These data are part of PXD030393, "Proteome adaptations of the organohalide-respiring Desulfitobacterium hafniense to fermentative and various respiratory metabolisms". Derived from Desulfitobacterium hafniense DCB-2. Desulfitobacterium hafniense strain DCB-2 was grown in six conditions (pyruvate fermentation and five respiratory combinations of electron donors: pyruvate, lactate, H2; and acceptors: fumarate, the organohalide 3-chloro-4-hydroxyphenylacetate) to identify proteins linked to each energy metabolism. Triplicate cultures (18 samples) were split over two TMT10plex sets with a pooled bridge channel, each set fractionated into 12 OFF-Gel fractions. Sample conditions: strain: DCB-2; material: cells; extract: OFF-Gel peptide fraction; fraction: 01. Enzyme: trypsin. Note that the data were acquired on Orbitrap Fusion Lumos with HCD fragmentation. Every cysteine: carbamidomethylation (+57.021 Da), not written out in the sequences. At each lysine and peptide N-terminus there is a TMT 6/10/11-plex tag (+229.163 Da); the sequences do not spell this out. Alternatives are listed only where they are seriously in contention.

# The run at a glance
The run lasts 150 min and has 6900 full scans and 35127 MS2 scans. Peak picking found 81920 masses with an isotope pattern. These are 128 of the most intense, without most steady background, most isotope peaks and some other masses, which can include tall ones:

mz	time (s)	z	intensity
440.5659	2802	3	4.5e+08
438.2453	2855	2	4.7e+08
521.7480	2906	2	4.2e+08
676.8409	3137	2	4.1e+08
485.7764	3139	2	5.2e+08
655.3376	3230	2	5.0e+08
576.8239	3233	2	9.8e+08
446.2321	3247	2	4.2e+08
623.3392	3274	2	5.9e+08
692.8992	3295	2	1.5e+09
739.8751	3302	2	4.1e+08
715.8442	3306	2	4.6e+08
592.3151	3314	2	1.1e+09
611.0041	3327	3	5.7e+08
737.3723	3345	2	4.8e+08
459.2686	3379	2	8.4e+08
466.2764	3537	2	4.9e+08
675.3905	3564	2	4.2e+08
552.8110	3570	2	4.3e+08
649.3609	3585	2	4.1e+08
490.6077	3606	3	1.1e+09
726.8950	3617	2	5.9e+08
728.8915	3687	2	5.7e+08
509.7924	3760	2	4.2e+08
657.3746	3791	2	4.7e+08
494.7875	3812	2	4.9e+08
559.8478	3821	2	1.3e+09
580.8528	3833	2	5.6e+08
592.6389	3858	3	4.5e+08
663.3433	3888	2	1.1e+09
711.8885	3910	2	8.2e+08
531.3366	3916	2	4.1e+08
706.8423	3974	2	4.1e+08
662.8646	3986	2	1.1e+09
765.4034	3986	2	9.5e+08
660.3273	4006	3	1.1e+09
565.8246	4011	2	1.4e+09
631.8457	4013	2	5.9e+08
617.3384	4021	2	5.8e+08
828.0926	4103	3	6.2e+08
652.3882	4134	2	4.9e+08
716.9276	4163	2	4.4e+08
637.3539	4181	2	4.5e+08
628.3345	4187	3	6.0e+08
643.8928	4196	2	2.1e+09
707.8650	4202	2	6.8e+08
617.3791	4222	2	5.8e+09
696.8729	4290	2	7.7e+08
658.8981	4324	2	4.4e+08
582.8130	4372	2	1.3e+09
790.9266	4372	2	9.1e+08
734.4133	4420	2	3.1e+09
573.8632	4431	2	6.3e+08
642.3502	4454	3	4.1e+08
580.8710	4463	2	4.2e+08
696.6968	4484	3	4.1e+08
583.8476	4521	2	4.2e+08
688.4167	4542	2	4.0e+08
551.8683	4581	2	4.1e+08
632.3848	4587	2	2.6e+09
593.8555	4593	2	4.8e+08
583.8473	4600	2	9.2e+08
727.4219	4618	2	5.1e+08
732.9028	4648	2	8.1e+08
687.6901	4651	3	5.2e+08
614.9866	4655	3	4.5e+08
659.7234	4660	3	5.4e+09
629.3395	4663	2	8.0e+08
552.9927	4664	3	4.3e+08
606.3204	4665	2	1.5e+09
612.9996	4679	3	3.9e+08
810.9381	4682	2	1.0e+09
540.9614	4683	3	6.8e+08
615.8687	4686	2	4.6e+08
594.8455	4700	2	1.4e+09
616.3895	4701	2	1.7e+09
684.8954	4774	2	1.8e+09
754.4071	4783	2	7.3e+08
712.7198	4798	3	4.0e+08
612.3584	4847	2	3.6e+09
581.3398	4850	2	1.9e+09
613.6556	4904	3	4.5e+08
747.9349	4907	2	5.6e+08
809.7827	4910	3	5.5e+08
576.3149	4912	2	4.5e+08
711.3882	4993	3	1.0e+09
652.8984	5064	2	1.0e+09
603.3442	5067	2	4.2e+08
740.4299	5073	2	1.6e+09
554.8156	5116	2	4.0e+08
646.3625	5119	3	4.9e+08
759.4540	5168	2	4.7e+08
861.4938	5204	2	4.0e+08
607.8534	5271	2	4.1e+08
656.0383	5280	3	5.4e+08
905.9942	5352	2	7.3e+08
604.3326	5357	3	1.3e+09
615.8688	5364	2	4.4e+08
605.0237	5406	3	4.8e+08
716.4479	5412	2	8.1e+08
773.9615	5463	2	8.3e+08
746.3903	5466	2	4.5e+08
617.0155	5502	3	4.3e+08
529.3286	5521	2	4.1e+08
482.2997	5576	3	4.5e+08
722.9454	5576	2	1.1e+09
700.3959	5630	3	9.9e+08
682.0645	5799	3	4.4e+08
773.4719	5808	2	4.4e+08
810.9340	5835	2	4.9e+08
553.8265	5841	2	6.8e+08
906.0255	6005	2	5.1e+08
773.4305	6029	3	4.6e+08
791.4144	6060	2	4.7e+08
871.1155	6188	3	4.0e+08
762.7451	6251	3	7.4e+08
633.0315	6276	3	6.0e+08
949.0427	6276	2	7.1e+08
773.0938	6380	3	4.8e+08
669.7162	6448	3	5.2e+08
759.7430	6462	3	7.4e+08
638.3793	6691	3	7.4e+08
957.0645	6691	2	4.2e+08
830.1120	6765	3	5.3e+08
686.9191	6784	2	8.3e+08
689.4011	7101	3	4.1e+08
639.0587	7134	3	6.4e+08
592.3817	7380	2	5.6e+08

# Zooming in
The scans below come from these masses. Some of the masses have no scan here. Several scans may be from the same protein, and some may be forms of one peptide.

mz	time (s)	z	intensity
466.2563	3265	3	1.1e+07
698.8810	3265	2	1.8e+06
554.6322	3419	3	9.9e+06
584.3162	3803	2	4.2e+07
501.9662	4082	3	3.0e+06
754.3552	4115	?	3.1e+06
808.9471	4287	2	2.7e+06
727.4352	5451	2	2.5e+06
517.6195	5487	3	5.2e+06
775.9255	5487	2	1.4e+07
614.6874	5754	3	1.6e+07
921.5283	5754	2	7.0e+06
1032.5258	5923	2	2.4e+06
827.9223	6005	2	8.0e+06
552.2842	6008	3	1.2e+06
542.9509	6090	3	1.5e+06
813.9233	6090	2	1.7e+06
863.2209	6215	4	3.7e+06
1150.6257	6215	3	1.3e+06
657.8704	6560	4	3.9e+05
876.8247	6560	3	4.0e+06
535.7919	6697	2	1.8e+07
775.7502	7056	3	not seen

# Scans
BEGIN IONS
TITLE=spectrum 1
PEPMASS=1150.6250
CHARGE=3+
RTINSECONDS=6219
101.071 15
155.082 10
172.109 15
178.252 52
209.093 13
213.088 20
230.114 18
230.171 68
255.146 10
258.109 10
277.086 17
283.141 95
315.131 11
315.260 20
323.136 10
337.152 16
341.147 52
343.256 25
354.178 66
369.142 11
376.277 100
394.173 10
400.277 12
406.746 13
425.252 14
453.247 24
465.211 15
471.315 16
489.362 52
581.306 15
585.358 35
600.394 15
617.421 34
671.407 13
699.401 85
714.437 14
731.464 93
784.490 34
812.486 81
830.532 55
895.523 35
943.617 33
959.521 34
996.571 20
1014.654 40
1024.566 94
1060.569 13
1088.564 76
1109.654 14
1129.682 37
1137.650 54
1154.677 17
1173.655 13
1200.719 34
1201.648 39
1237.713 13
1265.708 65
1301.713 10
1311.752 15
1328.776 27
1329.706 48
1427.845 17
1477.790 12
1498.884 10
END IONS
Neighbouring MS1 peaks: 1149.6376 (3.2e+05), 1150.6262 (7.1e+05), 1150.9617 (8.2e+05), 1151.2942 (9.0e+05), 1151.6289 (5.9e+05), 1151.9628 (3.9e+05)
Interpreted peaks: 376.277 -> y(1), 283.141 -> QPG internal, 1024.566 -> b(8)-64, 731.464 -> y(4), 699.401 -> b(5), 812.486 -> b(6), 1088.564 -> b(8), 230.171 -> whole tag, 354.178 -> PGQA internal, 1265.708 -> b(10)-64, 830.532 -> y(5), 1137.650 -> b(9)-64, 341.147 -> QPD internal, 489.362 -> y(2), 1329.706 -> b(10), 1014.654 -> y(7), 1201.648 -> b(9), 1129.682 -> y(8), 895.523 -> b(7)-64, 585.358 -> b(4), 784.490 -> a(6), 1200.719 -> y(9), 959.521 -> b(7), 617.421 -> y(3), 943.617 -> y(6), 1328.776 -> y(10), 343.256 -> b(1), 453.247 -> PGQAV internal, 315.260 -> a(1), 213.088 -> PD internal, 277.086 -> M(ox)E internal, 1427.845 -> y(11), 471.315 -> b(3), 581.306 -> PGQAVQ internal, 101.071 -> Imm-Q, 600.394 -> y(3)-17, 1311.752 -> y(10)-17, 671.407 -> a(5), 1173.655 -> a(9), 1060.569 -> a(8), 1477.790 -> b(12)-64, 400.277 -> b(2), 315.131 -> QAD internal, 258.109 -> ADA internal, 1498.884 -> y(12), 1301.713 -> a(10), 155.082 -> PG internal
Best match: IGANNLM(ox)EIQPDQPGQAVQADALVNQIK (99%)
From: VanW family protein (Dhaf_4437, B8FVP0)

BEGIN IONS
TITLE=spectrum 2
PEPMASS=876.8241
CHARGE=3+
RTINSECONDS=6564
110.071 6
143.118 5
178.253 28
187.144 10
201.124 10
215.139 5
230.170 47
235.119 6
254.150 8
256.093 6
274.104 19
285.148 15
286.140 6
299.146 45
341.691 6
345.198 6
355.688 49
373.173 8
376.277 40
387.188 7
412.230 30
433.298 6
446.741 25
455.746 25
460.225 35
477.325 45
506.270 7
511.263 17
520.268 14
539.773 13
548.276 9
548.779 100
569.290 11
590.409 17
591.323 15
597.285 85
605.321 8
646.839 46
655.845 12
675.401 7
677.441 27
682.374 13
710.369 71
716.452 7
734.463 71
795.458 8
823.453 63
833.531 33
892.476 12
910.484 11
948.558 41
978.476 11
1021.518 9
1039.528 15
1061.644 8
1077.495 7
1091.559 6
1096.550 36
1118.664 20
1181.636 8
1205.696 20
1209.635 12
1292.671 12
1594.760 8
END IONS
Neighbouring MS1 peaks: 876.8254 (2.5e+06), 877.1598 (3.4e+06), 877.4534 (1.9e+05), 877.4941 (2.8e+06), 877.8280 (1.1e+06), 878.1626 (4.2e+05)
Interpreted peaks: 548.779 -> b(8)(2+), 597.285 -> b(3), 710.369 -> b(4), 734.463 -> y(5), 823.453 -> b(5), 355.688 -> b(4)(2+), 230.170 -> whole tag, 646.839 -> b(10)-18(2+), 299.146 -> b(3)(2+), 477.325 -> y(2), 948.558 -> y(7), 376.277 -> y(1), 1096.550 -> b(8), 460.225 -> b(2), 833.531 -> y(6), 412.230 -> b(5)(2+), 677.441 -> y(4), 455.746 -> b(6)(2+), 446.741 -> b(6)-18(2+), 1118.664 -> y(9), 1205.696 -> y(10), 274.104 -> SEG internal, 590.409 -> y(3), 511.263 -> b(7)-18(2+), 1039.528 -> b(7), 520.268 -> b(7)(2+), 682.374 -> a(4), 539.773 -> b(8)-18(2+), 655.845 -> b(10)(2+), 1209.635 -> b(9), 1292.671 -> b(10)-18, 892.476 -> b(6)-18, 910.484 -> b(6), 569.290 -> a(3), 187.144 -> IT-28 internal, 201.124 -> LS internal, 1021.518 -> b(7)-18, 373.173 -> SGID internal, 795.458 -> a(5), 605.321 -> b(9)(2+), 1061.644 -> y(8), 1181.636 -> a(9), 716.452 -> y(5)-18, 387.188 -> LSEG internal, 345.198 -> b(1), 286.140 -> GID internal, 256.093 -> SEG-18 internal, 110.071 -> Imm-H, 215.139 -> IT internal
Best match: DDHLLSEGITISGIDVGSLTK (99%)
From: VanW family protein (Dhaf_4437, B8FVP0)

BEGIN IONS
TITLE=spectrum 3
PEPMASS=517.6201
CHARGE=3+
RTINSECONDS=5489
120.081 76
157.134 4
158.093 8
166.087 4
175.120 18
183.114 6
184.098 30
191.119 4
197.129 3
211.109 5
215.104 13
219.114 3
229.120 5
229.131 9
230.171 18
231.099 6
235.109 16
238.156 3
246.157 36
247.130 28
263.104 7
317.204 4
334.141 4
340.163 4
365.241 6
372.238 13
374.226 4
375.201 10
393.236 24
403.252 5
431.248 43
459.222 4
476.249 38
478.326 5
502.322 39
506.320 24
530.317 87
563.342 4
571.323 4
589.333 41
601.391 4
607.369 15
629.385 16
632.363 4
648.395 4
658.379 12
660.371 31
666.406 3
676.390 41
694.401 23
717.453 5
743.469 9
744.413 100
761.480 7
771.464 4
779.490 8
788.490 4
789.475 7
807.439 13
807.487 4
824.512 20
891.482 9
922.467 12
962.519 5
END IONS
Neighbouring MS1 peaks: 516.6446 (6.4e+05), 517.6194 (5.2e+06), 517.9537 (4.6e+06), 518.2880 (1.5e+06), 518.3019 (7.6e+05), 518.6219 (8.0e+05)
Interpreted peaks: 744.413 -> b(6), 530.317 -> b(4), 120.081 -> Imm-F, 431.248 -> b(3), 589.333 -> y(5), 502.322 -> a(4), 476.249 -> y(4), 246.157 -> y(2), 660.371 -> y(6), 175.120 -> y(1), 230.171 -> whole tag, 629.385 -> b(5), 235.109 -> DF-28 internal, 215.104 -> VD internal, 807.439 -> y(7), 922.467 -> y(8), 375.201 -> y(3), 891.482 -> b(7), 229.131 -> y(2)-17, 158.093 -> y(1)-17, 263.104 -> DF internal, 231.099 -> TE internal, 962.519 -> b(8), 403.252 -> a(3), 317.204 -> b(1), 191.119 -> FA-28 internal, 601.391 -> a(5), 374.226 -> b(2), 571.323 -> y(5)-18, 334.141 -> DFA internal, 459.222 -> y(4)-17, 219.114 -> FA internal
Best match: SGGVVDFALTEAR (99%)
From: Polyprenyl synthetase (Dhaf_3364, B8G2N2)

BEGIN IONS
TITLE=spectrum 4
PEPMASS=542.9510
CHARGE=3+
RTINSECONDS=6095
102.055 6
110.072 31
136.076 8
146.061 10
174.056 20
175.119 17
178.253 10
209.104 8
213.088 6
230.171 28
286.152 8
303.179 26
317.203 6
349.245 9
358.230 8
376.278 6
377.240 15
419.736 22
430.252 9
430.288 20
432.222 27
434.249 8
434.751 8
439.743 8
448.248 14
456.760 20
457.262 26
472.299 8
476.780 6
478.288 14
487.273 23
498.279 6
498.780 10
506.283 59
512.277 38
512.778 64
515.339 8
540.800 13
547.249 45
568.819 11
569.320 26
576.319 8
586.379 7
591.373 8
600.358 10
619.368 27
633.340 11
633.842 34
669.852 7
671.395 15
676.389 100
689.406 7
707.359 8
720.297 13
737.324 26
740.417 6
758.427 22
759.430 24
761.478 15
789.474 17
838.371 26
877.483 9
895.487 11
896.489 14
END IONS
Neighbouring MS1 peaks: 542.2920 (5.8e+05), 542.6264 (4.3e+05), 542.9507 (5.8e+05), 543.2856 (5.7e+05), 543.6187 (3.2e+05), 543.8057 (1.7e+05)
Interpreted peaks: 676.389 -> b(4), 506.283 -> b(2), 547.249 -> y(4), 230.171 -> whole tag, 619.368 -> b(3), 432.222 -> y(3), 303.179 -> y(2), 838.371 -> y(6), 737.324 -> y(5), 789.474 -> b(5), 175.119 -> y(1), 761.478 -> a(5), 377.240 -> b(1), 478.288 -> a(2), 720.297 -> y(5)-17, 349.245 -> a(1), 591.373 -> a(3), 286.152 -> y(2)-17, 102.055 -> Imm-E
Best match: FELGLTW(kyn)DEQR (90%)
From: VanW family protein (Dhaf_4437, B8FVP0)

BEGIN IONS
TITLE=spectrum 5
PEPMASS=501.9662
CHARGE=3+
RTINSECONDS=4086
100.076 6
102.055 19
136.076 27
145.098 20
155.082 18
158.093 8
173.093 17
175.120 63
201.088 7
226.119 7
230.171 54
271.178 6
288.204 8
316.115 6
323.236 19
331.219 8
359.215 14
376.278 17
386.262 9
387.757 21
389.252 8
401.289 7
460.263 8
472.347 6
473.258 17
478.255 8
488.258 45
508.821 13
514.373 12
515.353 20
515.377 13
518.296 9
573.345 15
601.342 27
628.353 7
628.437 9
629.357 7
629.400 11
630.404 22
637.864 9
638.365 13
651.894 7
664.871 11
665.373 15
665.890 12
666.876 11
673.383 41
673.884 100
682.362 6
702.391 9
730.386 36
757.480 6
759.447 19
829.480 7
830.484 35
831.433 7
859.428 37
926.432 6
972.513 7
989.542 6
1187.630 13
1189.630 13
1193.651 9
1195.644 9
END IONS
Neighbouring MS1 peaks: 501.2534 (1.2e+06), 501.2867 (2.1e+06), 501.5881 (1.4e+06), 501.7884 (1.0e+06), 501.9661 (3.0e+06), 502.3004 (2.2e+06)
Interpreted peaks: 175.120 -> y(1), 230.171 -> whole tag, 488.258 -> b(2), 859.428 -> b(5), 730.386 -> b(4), 601.342 -> b(3), 387.757 -> y(4)(2+), 515.353 -> y(2)-17, 102.055 -> Imm-E, 323.236 -> y(3)(2+), 573.345 -> y(7)(2+), 359.215 -> b(1), 508.821 -> y(6)(2+), 628.437 -> y(3)-17, 702.391 -> a(4), 158.093 -> y(1)-17, 460.263 -> a(2), 331.219 -> a(1), 972.513 -> b(6), 831.433 -> a(5), 757.480 -> y(4)-17
Best match: EELEEIKR (99%)
From: Polyprenyl synthetase (Dhaf_3364, B8G2N2)

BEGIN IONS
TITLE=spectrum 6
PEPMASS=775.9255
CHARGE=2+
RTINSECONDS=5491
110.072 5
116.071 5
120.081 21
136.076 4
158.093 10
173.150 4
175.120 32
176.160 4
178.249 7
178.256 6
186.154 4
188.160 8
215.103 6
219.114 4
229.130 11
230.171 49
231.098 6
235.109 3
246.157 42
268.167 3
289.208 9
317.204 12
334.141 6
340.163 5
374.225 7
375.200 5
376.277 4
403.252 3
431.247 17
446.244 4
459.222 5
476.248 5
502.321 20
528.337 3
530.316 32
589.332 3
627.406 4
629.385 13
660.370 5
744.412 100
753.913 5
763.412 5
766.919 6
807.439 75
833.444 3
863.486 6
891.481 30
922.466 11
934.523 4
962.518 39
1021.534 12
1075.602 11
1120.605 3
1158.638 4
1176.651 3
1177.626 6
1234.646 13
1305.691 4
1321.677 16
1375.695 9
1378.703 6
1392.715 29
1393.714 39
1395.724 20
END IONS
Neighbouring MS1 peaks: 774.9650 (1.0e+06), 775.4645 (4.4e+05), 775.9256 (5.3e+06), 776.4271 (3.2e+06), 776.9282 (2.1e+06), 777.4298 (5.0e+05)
Same neutral mass as scan 3, at another charge and at about the same time. The peaks in common include scan 3's y(1), y(2), y(3), y(4), y(5), y(6), y(7) and y(8).
Interpreted peaks: 744.412 -> b(6), 807.439 -> y(7), 230.171 -> whole tag, 246.157 -> y(2), 962.518 -> b(8), 530.316 -> b(4), 175.120 -> y(1), 891.481 -> b(7), 120.081 -> Imm-F, 502.321 -> a(4), 431.247 -> b(3), 629.385 -> b(5), 1234.646 -> y(12), 317.204 -> b(1), 1021.534 -> y(9), 229.130 -> y(2)-17, 922.466 -> y(8), 1075.602 -> b(9), 158.093 -> y(1)-17, 289.208 -> a(1), 374.225 -> b(2), 334.141 -> DFA internal, 215.103 -> VD internal, 766.919 -> parent-18(2+), 231.098 -> TE internal, 863.486 -> a(7), 1177.626 -> y(11), 660.370 -> y(6), 375.200 -> y(3), 476.248 -> y(4), 459.222 -> y(4)-17, 934.523 -> a(8), 1158.638 -> b(10)-18, 219.114 -> FA internal, 1305.691 -> b(11), 403.252 -> a(3), 1176.651 -> b(10), 1120.605 -> y(10), 589.332 -> y(5)
Best match: SGGVVDFALTEAR (99%)
From: Polyprenyl synthetase (Dhaf_3364, B8G2N2)

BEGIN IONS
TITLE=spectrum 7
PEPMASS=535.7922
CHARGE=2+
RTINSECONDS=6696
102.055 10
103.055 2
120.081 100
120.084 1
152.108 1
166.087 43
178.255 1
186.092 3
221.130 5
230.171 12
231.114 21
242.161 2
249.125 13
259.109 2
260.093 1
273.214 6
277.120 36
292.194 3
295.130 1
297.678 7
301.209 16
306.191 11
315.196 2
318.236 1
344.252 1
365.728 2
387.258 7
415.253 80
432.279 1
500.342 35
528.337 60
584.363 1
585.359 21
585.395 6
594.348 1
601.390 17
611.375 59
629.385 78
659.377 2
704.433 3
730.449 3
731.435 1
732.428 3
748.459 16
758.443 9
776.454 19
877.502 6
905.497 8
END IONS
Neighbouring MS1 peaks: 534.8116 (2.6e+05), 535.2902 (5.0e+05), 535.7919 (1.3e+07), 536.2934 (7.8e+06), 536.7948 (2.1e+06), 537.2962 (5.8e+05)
Interpreted peaks: 120.081 -> Imm-F, 415.253 -> b(2), 629.385 -> b(4), 528.337 -> b(3), 611.375 -> b(4)-18, 166.087 -> y(1), 277.120 -> y(2)-18, 500.342 -> a(3), 231.114 -> TF-18 internal, 776.454 -> b(5), 601.390 -> a(4), 748.459 -> a(5), 301.209 -> b(1), 249.125 -> TF internal, 230.171 -> whole tag, 102.055 -> Imm-E, 758.443 -> b(5)-18, 905.497 -> b(6), 387.258 -> a(2), 273.214 -> a(1), 877.502 -> a(6), 221.130 -> TF-28 internal, 295.130 -> y(2)
Best match: ANLTFEF (99%)
From: Ribosome maturation factor RimP (rimP, B8FR10)

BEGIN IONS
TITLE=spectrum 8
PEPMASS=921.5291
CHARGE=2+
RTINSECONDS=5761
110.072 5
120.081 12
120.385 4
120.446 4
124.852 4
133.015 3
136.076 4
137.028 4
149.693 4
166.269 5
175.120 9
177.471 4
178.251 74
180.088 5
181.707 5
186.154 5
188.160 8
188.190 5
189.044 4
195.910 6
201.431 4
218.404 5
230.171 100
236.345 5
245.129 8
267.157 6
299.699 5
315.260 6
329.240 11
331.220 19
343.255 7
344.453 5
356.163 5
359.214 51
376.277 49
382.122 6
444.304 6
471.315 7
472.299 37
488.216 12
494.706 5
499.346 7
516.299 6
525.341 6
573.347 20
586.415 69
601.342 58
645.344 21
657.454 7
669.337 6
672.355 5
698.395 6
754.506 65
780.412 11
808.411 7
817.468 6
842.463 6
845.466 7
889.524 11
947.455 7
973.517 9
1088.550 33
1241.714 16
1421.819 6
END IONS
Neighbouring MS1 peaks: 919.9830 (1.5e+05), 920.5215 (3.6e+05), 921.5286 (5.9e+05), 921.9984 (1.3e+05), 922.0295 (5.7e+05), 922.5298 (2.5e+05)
Interpreted peaks: 230.171 -> whole tag, 586.415 -> y(3), 754.506 -> y(5), 601.342 -> b(3), 359.214 -> b(1), 376.277 -> y(1), 472.299 -> b(2), 1088.550 -> b(7), 573.347 -> a(3), 331.220 -> a(1), 1241.714 -> y(9), 120.081 -> Imm-F, 488.216 -> PFQD internal, 973.517 -> b(6), 245.129 -> PF internal, 845.466 -> b(5), 657.454 -> y(4), 817.468 -> a(5), 444.304 -> a(2), 698.395 -> b(4)
Best match: ELEPFQDPAPLK (99%)
From: VanW family protein (Dhaf_4437, B8FVP0)

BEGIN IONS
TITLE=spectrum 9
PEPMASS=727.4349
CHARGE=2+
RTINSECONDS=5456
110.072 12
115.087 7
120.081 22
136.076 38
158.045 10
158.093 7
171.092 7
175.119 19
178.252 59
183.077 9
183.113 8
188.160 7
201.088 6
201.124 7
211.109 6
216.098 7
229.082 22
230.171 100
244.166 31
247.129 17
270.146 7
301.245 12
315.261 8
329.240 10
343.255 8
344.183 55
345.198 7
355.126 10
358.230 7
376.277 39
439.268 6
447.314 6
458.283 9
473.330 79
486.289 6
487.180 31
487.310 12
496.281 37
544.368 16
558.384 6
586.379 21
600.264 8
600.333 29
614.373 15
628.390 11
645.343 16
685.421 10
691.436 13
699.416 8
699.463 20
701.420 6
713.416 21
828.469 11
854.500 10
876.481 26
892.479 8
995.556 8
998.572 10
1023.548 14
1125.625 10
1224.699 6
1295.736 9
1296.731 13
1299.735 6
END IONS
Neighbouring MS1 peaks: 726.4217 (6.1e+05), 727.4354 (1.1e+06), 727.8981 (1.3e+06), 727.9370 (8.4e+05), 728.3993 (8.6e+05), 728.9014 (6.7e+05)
Interpreted peaks: 230.171 -> whole tag, 175.119 -> y(1), 301.245 -> a(1), 828.469 -> b(5), 998.572 -> b(7), 329.240 -> b(1), 1125.625 -> y(10), 458.283 -> b(2), 158.093 -> y(1)-17, 439.268 -> y(4)-17
Best match: VELQEVAPALR (90%)
From: VanW family protein (Dhaf_4437, B8FVP0)

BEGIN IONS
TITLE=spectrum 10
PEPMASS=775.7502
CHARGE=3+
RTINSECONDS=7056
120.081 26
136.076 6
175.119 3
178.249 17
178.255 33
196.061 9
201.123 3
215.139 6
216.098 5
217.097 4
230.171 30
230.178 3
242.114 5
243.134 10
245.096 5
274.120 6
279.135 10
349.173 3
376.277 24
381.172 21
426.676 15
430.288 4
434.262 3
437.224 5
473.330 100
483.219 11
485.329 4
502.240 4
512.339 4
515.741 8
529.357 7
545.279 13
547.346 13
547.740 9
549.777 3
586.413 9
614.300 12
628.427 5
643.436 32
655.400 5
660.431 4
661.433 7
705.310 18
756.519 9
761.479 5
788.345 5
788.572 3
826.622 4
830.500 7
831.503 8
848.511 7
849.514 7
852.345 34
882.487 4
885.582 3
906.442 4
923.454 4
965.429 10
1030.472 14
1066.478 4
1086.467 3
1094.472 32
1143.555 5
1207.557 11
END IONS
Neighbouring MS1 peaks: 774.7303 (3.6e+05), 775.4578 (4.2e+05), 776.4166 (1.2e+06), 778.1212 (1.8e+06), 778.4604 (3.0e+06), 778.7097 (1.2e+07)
Interpreted peaks: 473.330 -> y(2), 852.345 -> b(5), 643.436 -> y(4), 1094.472 -> b(7), 230.171 -> whole tag, 120.081 -> Imm-F, 376.277 -> y(1), 705.310 -> b(4), 1030.472 -> b(7)-64, 545.279 -> b(3), 1207.557 -> b(8), 965.429 -> b(6), 243.134 -> LE internal, 586.413 -> y(3), 756.519 -> y(5), 215.139 -> LE-28 internal, 216.098 -> SGA internal, 788.345 -> b(5)-64, 1143.555 -> b(8)-64, 1066.478 -> a(7)
Best match: EADCM(ox)LELFSGALGLPK (99%)
From: Transcriptional regulator, TetR family (Dhaf_4533, B8FWN6)

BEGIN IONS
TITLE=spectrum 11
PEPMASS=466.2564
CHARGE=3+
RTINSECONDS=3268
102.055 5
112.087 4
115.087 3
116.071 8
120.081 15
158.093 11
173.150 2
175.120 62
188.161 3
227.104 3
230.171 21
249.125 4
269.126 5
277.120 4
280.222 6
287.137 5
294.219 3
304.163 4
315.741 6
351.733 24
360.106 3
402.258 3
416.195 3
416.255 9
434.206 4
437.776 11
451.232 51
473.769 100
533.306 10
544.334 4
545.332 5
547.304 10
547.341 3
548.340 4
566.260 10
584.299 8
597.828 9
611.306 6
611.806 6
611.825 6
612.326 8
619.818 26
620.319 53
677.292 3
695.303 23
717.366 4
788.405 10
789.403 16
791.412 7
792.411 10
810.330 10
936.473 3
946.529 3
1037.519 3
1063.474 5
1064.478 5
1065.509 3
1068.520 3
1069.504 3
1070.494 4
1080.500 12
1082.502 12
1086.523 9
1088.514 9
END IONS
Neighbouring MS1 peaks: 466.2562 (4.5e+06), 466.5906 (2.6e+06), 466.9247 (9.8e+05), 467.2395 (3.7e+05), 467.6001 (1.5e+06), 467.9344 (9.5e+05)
Interpreted peaks: 473.769 -> b(4)(2+), 175.120 -> y(1), 451.232 -> y(3), 351.733 -> b(2)(2+), 695.303 -> y(5), 230.171 -> whole tag, 120.081 -> Imm-F, 158.093 -> y(1)-17, 547.304 -> b(5)(2+), 810.330 -> y(6), 566.260 -> y(4), 416.255 -> b(3)(2+), 612.326 -> b(6)(2+) isotope, 611.825 -> b(6)(2+), 102.055 -> Imm-E, 287.137 -> y(2)-17, 112.087 -> Imm-R-17, 434.206 -> y(3)-17, 304.163 -> y(2), 249.125 -> FE-28 internal, 277.120 -> FE internal, 677.292 -> y(5)-18, 294.219 -> b(1)(2+), 946.529 -> b(4), 360.106 -> DED internal
Best match: KDEDFER (99%)
From: Ribosome maturation factor RimP (rimP, B8FR10)

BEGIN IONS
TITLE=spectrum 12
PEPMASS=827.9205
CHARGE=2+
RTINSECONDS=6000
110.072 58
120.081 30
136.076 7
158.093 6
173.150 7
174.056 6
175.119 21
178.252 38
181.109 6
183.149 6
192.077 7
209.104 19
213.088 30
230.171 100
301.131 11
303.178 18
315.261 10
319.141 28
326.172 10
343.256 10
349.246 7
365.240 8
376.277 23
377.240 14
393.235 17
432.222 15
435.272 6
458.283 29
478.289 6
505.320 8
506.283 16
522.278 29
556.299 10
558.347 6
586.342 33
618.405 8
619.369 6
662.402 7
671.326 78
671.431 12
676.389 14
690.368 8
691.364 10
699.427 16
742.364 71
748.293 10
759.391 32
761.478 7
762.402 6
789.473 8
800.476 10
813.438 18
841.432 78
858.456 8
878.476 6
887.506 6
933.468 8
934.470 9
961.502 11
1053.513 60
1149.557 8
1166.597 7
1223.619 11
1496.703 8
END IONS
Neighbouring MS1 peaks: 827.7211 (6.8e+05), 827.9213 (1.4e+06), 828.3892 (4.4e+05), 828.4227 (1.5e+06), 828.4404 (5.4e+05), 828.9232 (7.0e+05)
Against scan 4, the neutral mass is about 28.00 Da heavier. Shared peaks include scan 4's b(1), b(2), b(3), b(4), b(5), y(1), y(2) and y(3).
Interpreted peaks: 230.171 -> whole tag, 120.081 -> Imm-F, 175.119 -> y(1), 303.178 -> y(2), 506.283 -> b(2), 432.222 -> y(3), 377.240 -> b(1), 676.389 -> b(4), 1223.619 -> b(8), 748.293 -> y(5)-17, 789.473 -> b(5), 1149.557 -> y(9), 761.478 -> a(5), 349.246 -> a(1), 478.289 -> a(2), 619.369 -> b(3), 158.093 -> y(1)-17
Best match: FELGLTW(diox)DEQR (85%) or anything else (15%)
From: VanW family protein (Dhaf_4437, B8FVP0)

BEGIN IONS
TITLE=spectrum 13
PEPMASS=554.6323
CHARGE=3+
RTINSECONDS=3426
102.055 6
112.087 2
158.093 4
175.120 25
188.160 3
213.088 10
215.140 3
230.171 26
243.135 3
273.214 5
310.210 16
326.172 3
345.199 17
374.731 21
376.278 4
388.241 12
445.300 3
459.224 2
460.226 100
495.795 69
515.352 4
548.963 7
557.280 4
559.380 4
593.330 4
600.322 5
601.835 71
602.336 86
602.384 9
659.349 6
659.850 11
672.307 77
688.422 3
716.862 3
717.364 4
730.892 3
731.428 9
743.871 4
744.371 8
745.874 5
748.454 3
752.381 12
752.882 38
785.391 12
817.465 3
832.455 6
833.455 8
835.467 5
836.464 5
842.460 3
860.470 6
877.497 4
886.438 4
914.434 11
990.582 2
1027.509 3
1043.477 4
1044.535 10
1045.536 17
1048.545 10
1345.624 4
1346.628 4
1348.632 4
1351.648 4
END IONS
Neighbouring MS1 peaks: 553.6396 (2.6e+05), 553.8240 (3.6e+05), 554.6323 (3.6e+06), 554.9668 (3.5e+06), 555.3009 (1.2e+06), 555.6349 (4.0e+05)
Interpreted peaks: 460.226 -> b(2), 602.336 -> y(8)(2+) isotope, 672.307 -> b(4), 601.835 -> y(8)(2+), 495.795 -> y(6)(2+), 230.171 -> whole tag, 175.120 -> y(1), 374.731 -> y(4)(2+), 345.199 -> b(1), 310.210 -> y(3)(2+), 785.391 -> b(5), 914.434 -> b(6), 213.088 -> DP internal, 731.428 -> y(4)-17, 602.384 -> y(3)-17, 860.470 -> y(5)-17, 102.055 -> Imm-E, 659.349 -> y(9)(2+), 515.352 -> y(2)-17, 1043.477 -> b(7), 557.280 -> b(3), 158.093 -> y(1)-17, 886.438 -> a(6), 877.497 -> y(5), 243.135 -> LE internal, 445.300 -> SK internal, 748.454 -> y(4), 326.172 -> PDL internal, 215.140 -> LE-28 internal, 990.582 -> y(6), 112.087 -> Imm-R-17
Best match: DDPDLEESKR (99%)
From: Polyprenyl synthetase (Dhaf_3364, B8G2N2)

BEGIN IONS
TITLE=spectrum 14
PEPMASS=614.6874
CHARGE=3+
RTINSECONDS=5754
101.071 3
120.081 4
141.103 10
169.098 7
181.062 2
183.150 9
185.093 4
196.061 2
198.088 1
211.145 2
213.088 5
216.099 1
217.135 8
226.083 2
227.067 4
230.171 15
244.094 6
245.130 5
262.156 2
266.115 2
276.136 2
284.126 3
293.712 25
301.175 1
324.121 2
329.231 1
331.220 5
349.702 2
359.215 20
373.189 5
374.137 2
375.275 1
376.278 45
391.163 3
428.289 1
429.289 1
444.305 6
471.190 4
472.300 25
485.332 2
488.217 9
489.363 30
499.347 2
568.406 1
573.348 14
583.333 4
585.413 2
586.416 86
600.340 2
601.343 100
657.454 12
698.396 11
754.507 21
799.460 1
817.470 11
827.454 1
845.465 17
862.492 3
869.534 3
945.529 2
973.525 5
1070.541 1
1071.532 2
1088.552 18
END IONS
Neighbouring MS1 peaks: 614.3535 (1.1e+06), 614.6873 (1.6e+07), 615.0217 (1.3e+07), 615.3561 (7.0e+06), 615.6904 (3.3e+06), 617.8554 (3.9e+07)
Same neutral mass as scan 8, at another charge and at about the same time. Shared peaks include scan 8's b(4), b(5), b(6), b(7), y(1), y(3), y(4) and y(5).
Interpreted peaks: 601.343 -> b(3), 586.416 -> y(3), 376.278 -> y(1), 489.363 -> y(2), 472.300 -> b(2), 293.712 -> y(3)(2+), 754.507 -> y(5), 359.215 -> b(1), 1088.552 -> b(7), 845.465 -> b(5), 230.171 -> whole tag, 573.348 -> a(3), 657.454 -> y(4), 698.396 -> b(4), 817.470 -> a(5), 141.103 -> PA-28 internal, 488.217 -> PFQD internal, 183.150 -> PL-28 internal, 217.135 -> PF-28 internal, 169.098 -> PA internal, 244.094 -> QD internal, 444.305 -> a(2), 245.130 -> PF internal, 331.220 -> a(1), 973.525 -> b(6), 373.189 -> PFQ internal, 213.088 -> DP internal, 120.081 -> Imm-F, 185.093 -> DP-28 internal, 583.333 -> b(3)-18, 869.534 -> y(6), 391.163 -> FQD internal, 101.071 -> Imm-Q, 284.126 -> DPA internal, 945.529 -> a(6), 211.145 -> PL internal, 1071.532 -> b(7)-17, 276.136 -> FQ internal, 827.454 -> b(5)-18, 568.406 -> y(3)-18, 1070.541 -> b(7)-18, 216.099 -> QD-28 internal, 329.231 -> y(4)(2+)
Best match: ELEPFQDPAPLK (99%)
From: VanW family protein (Dhaf_4437, B8FVP0)

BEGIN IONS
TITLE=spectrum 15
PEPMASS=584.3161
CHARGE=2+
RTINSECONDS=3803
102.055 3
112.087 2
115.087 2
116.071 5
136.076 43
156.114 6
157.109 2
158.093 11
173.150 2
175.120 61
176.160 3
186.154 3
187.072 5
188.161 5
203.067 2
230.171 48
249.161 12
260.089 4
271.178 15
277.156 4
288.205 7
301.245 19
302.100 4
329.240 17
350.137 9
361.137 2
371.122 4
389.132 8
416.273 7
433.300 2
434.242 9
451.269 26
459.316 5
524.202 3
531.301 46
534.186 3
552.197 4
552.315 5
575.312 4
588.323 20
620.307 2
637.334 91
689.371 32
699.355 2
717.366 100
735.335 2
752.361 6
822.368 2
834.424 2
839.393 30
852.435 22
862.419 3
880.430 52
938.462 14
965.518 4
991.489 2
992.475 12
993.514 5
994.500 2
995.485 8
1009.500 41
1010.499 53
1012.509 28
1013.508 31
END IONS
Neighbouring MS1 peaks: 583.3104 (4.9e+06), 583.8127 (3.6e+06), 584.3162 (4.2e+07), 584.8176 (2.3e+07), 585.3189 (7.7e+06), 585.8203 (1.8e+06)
Interpreted peaks: 717.366 -> b(5), 637.334 -> y(5), 175.120 -> y(1), 880.430 -> b(6), 230.171 -> whole tag, 531.301 -> b(3), 136.076 -> Imm-Y, 689.371 -> a(5), 839.393 -> y(7), 451.269 -> y(3), 852.435 -> a(6), 588.323 -> b(4), 301.245 -> a(1), 329.240 -> b(1), 271.178 -> y(2)-17, 249.161 -> YI-28 internal, 158.093 -> y(1)-17, 350.137 -> GEY internal, 434.242 -> y(3)-17, 389.132 -> SDGE internal, 288.205 -> y(2), 416.273 -> b(2), 752.361 -> y(6), 187.072 -> GE internal, 993.514 -> b(7), 575.312 -> parent-18(2+), 277.156 -> YI internal, 965.518 -> a(7), 260.089 -> SDG internal, 302.100 -> DGE internal, 862.419 -> b(6)-18, 102.055 -> Imm-E, 112.087 -> Imm-R-17, 735.335 -> y(6)-17, 620.307 -> y(5)-17, 203.067 -> SD internal, 699.355 -> b(5)-18, 822.368 -> y(7)-17, 157.109 -> y(1)-18
Best match: VSDGEYIR (99%)
From: Polyprenyl synthetase (Dhaf_3364, B8G2N2)

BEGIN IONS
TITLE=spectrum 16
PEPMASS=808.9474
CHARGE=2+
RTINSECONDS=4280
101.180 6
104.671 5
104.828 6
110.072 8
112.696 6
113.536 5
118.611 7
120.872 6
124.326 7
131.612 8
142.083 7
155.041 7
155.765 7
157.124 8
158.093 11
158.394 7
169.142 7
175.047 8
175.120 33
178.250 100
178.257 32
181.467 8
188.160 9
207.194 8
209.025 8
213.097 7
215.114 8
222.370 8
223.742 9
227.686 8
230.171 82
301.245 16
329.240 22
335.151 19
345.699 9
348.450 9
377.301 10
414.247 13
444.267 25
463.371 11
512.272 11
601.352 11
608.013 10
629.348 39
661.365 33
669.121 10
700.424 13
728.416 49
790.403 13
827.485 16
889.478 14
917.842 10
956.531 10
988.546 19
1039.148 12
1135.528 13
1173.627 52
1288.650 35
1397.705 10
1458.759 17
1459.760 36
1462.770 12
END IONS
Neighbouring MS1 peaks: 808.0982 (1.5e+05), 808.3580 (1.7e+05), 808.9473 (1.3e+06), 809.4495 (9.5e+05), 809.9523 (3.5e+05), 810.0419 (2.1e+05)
Interpreted peaks: 230.171 -> whole tag, 1173.627 -> y(11), 728.416 -> b(5), 629.348 -> b(4), 1288.650 -> y(12), 175.120 -> y(1), 661.365 -> y(6), 444.267 -> b(2), 329.240 -> b(1), 988.546 -> y(9), 827.485 -> b(6), 301.245 -> a(1), 889.478 -> y(8), 790.403 -> y(7), 414.247 -> y(4)-18, 700.424 -> a(5), 158.093 -> y(1)-17, 601.352 -> a(4), 956.531 -> b(7), 215.114 -> y(2)-17
Best match: VN(deam)GQVVETQSLGR (99%)
From: VanW family protein (Dhaf_4437, B8FVP0)

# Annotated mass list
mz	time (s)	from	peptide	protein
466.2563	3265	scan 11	KDEDFER	rimP
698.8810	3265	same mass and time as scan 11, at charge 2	KDEDFER	rimP
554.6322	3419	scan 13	DDPDLEESKR	Polyprenyl synthetase (B8G2N2)
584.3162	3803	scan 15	VSDGEYIR	Polyprenyl synthetase (B8G2N2)
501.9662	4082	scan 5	EELEEIKR	Polyprenyl synthetase (B8G2N2)
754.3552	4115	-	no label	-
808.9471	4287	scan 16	VN(deam)GQVVETQSLGR	VanW family protein (B8FVP0)
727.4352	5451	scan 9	VELQEVAPALR	VanW family protein (B8FVP0)
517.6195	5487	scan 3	SGGVVDFALTEAR	Polyprenyl synthetase (B8G2N2)
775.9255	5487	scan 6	SGGVVDFALTEAR	Polyprenyl synthetase (B8G2N2)
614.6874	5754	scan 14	ELEPFQDPAPLK	VanW family protein (B8FVP0)
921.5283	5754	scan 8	ELEPFQDPAPLK	VanW family protein (B8FVP0)
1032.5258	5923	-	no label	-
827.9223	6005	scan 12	FELGLTW(diox)DEQR	VanW family protein (B8FVP0)
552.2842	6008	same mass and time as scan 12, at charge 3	FELGLTW(diox)DEQR	VanW family protein (B8FVP0)
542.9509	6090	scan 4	FELGLTW(kyn)DEQR	VanW family protein (B8FVP0)
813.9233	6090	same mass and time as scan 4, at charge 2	FELGLTW(kyn)DEQR	VanW family protein (B8FVP0)
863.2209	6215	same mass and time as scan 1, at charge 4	IGANNLM(ox)EIQPDQPGQAVQADALVNQIK	VanW family protein (B8FVP0)
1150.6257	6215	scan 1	IGANNLM(ox)EIQPDQPGQAVQADALVNQIK	VanW family protein (B8FVP0)
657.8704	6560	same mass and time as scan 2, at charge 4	DDHLLSEGITISGIDVGSLTK	VanW family protein (B8FVP0)
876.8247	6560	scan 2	DDHLLSEGITISGIDVGSLTK	VanW family protein (B8FVP0)
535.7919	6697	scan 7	ANLTFEF	rimP
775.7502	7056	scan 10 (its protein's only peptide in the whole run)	EADCM(ox)LELFSGALGLPK	Transcriptional regulator, TetR family (B8FWN6) (rests on one peptide)

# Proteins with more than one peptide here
- Scans 1, 2, 4, 8, 9, 12, 14 and 16: 6 peptides of VanW family protein (Dhaf_4437, B8FVP0). These scans cover residues 32-52, 124-134, 157-207 and 418-430 of its 503 residues.
- Scans 3, 5, 6, 13 and 15: 4 peptides of Polyprenyl synthetase (Dhaf_3364, B8G2N2). These scans cover residues 10-17, 86-95, 147-154 and 204-216 of its 251 residues.
- Scans 7 and 11: 2 peptides of Ribosome maturation factor RimP (rimP, B8FR10). These scans cover residues 89-95 and 146-152 of its 152 residues.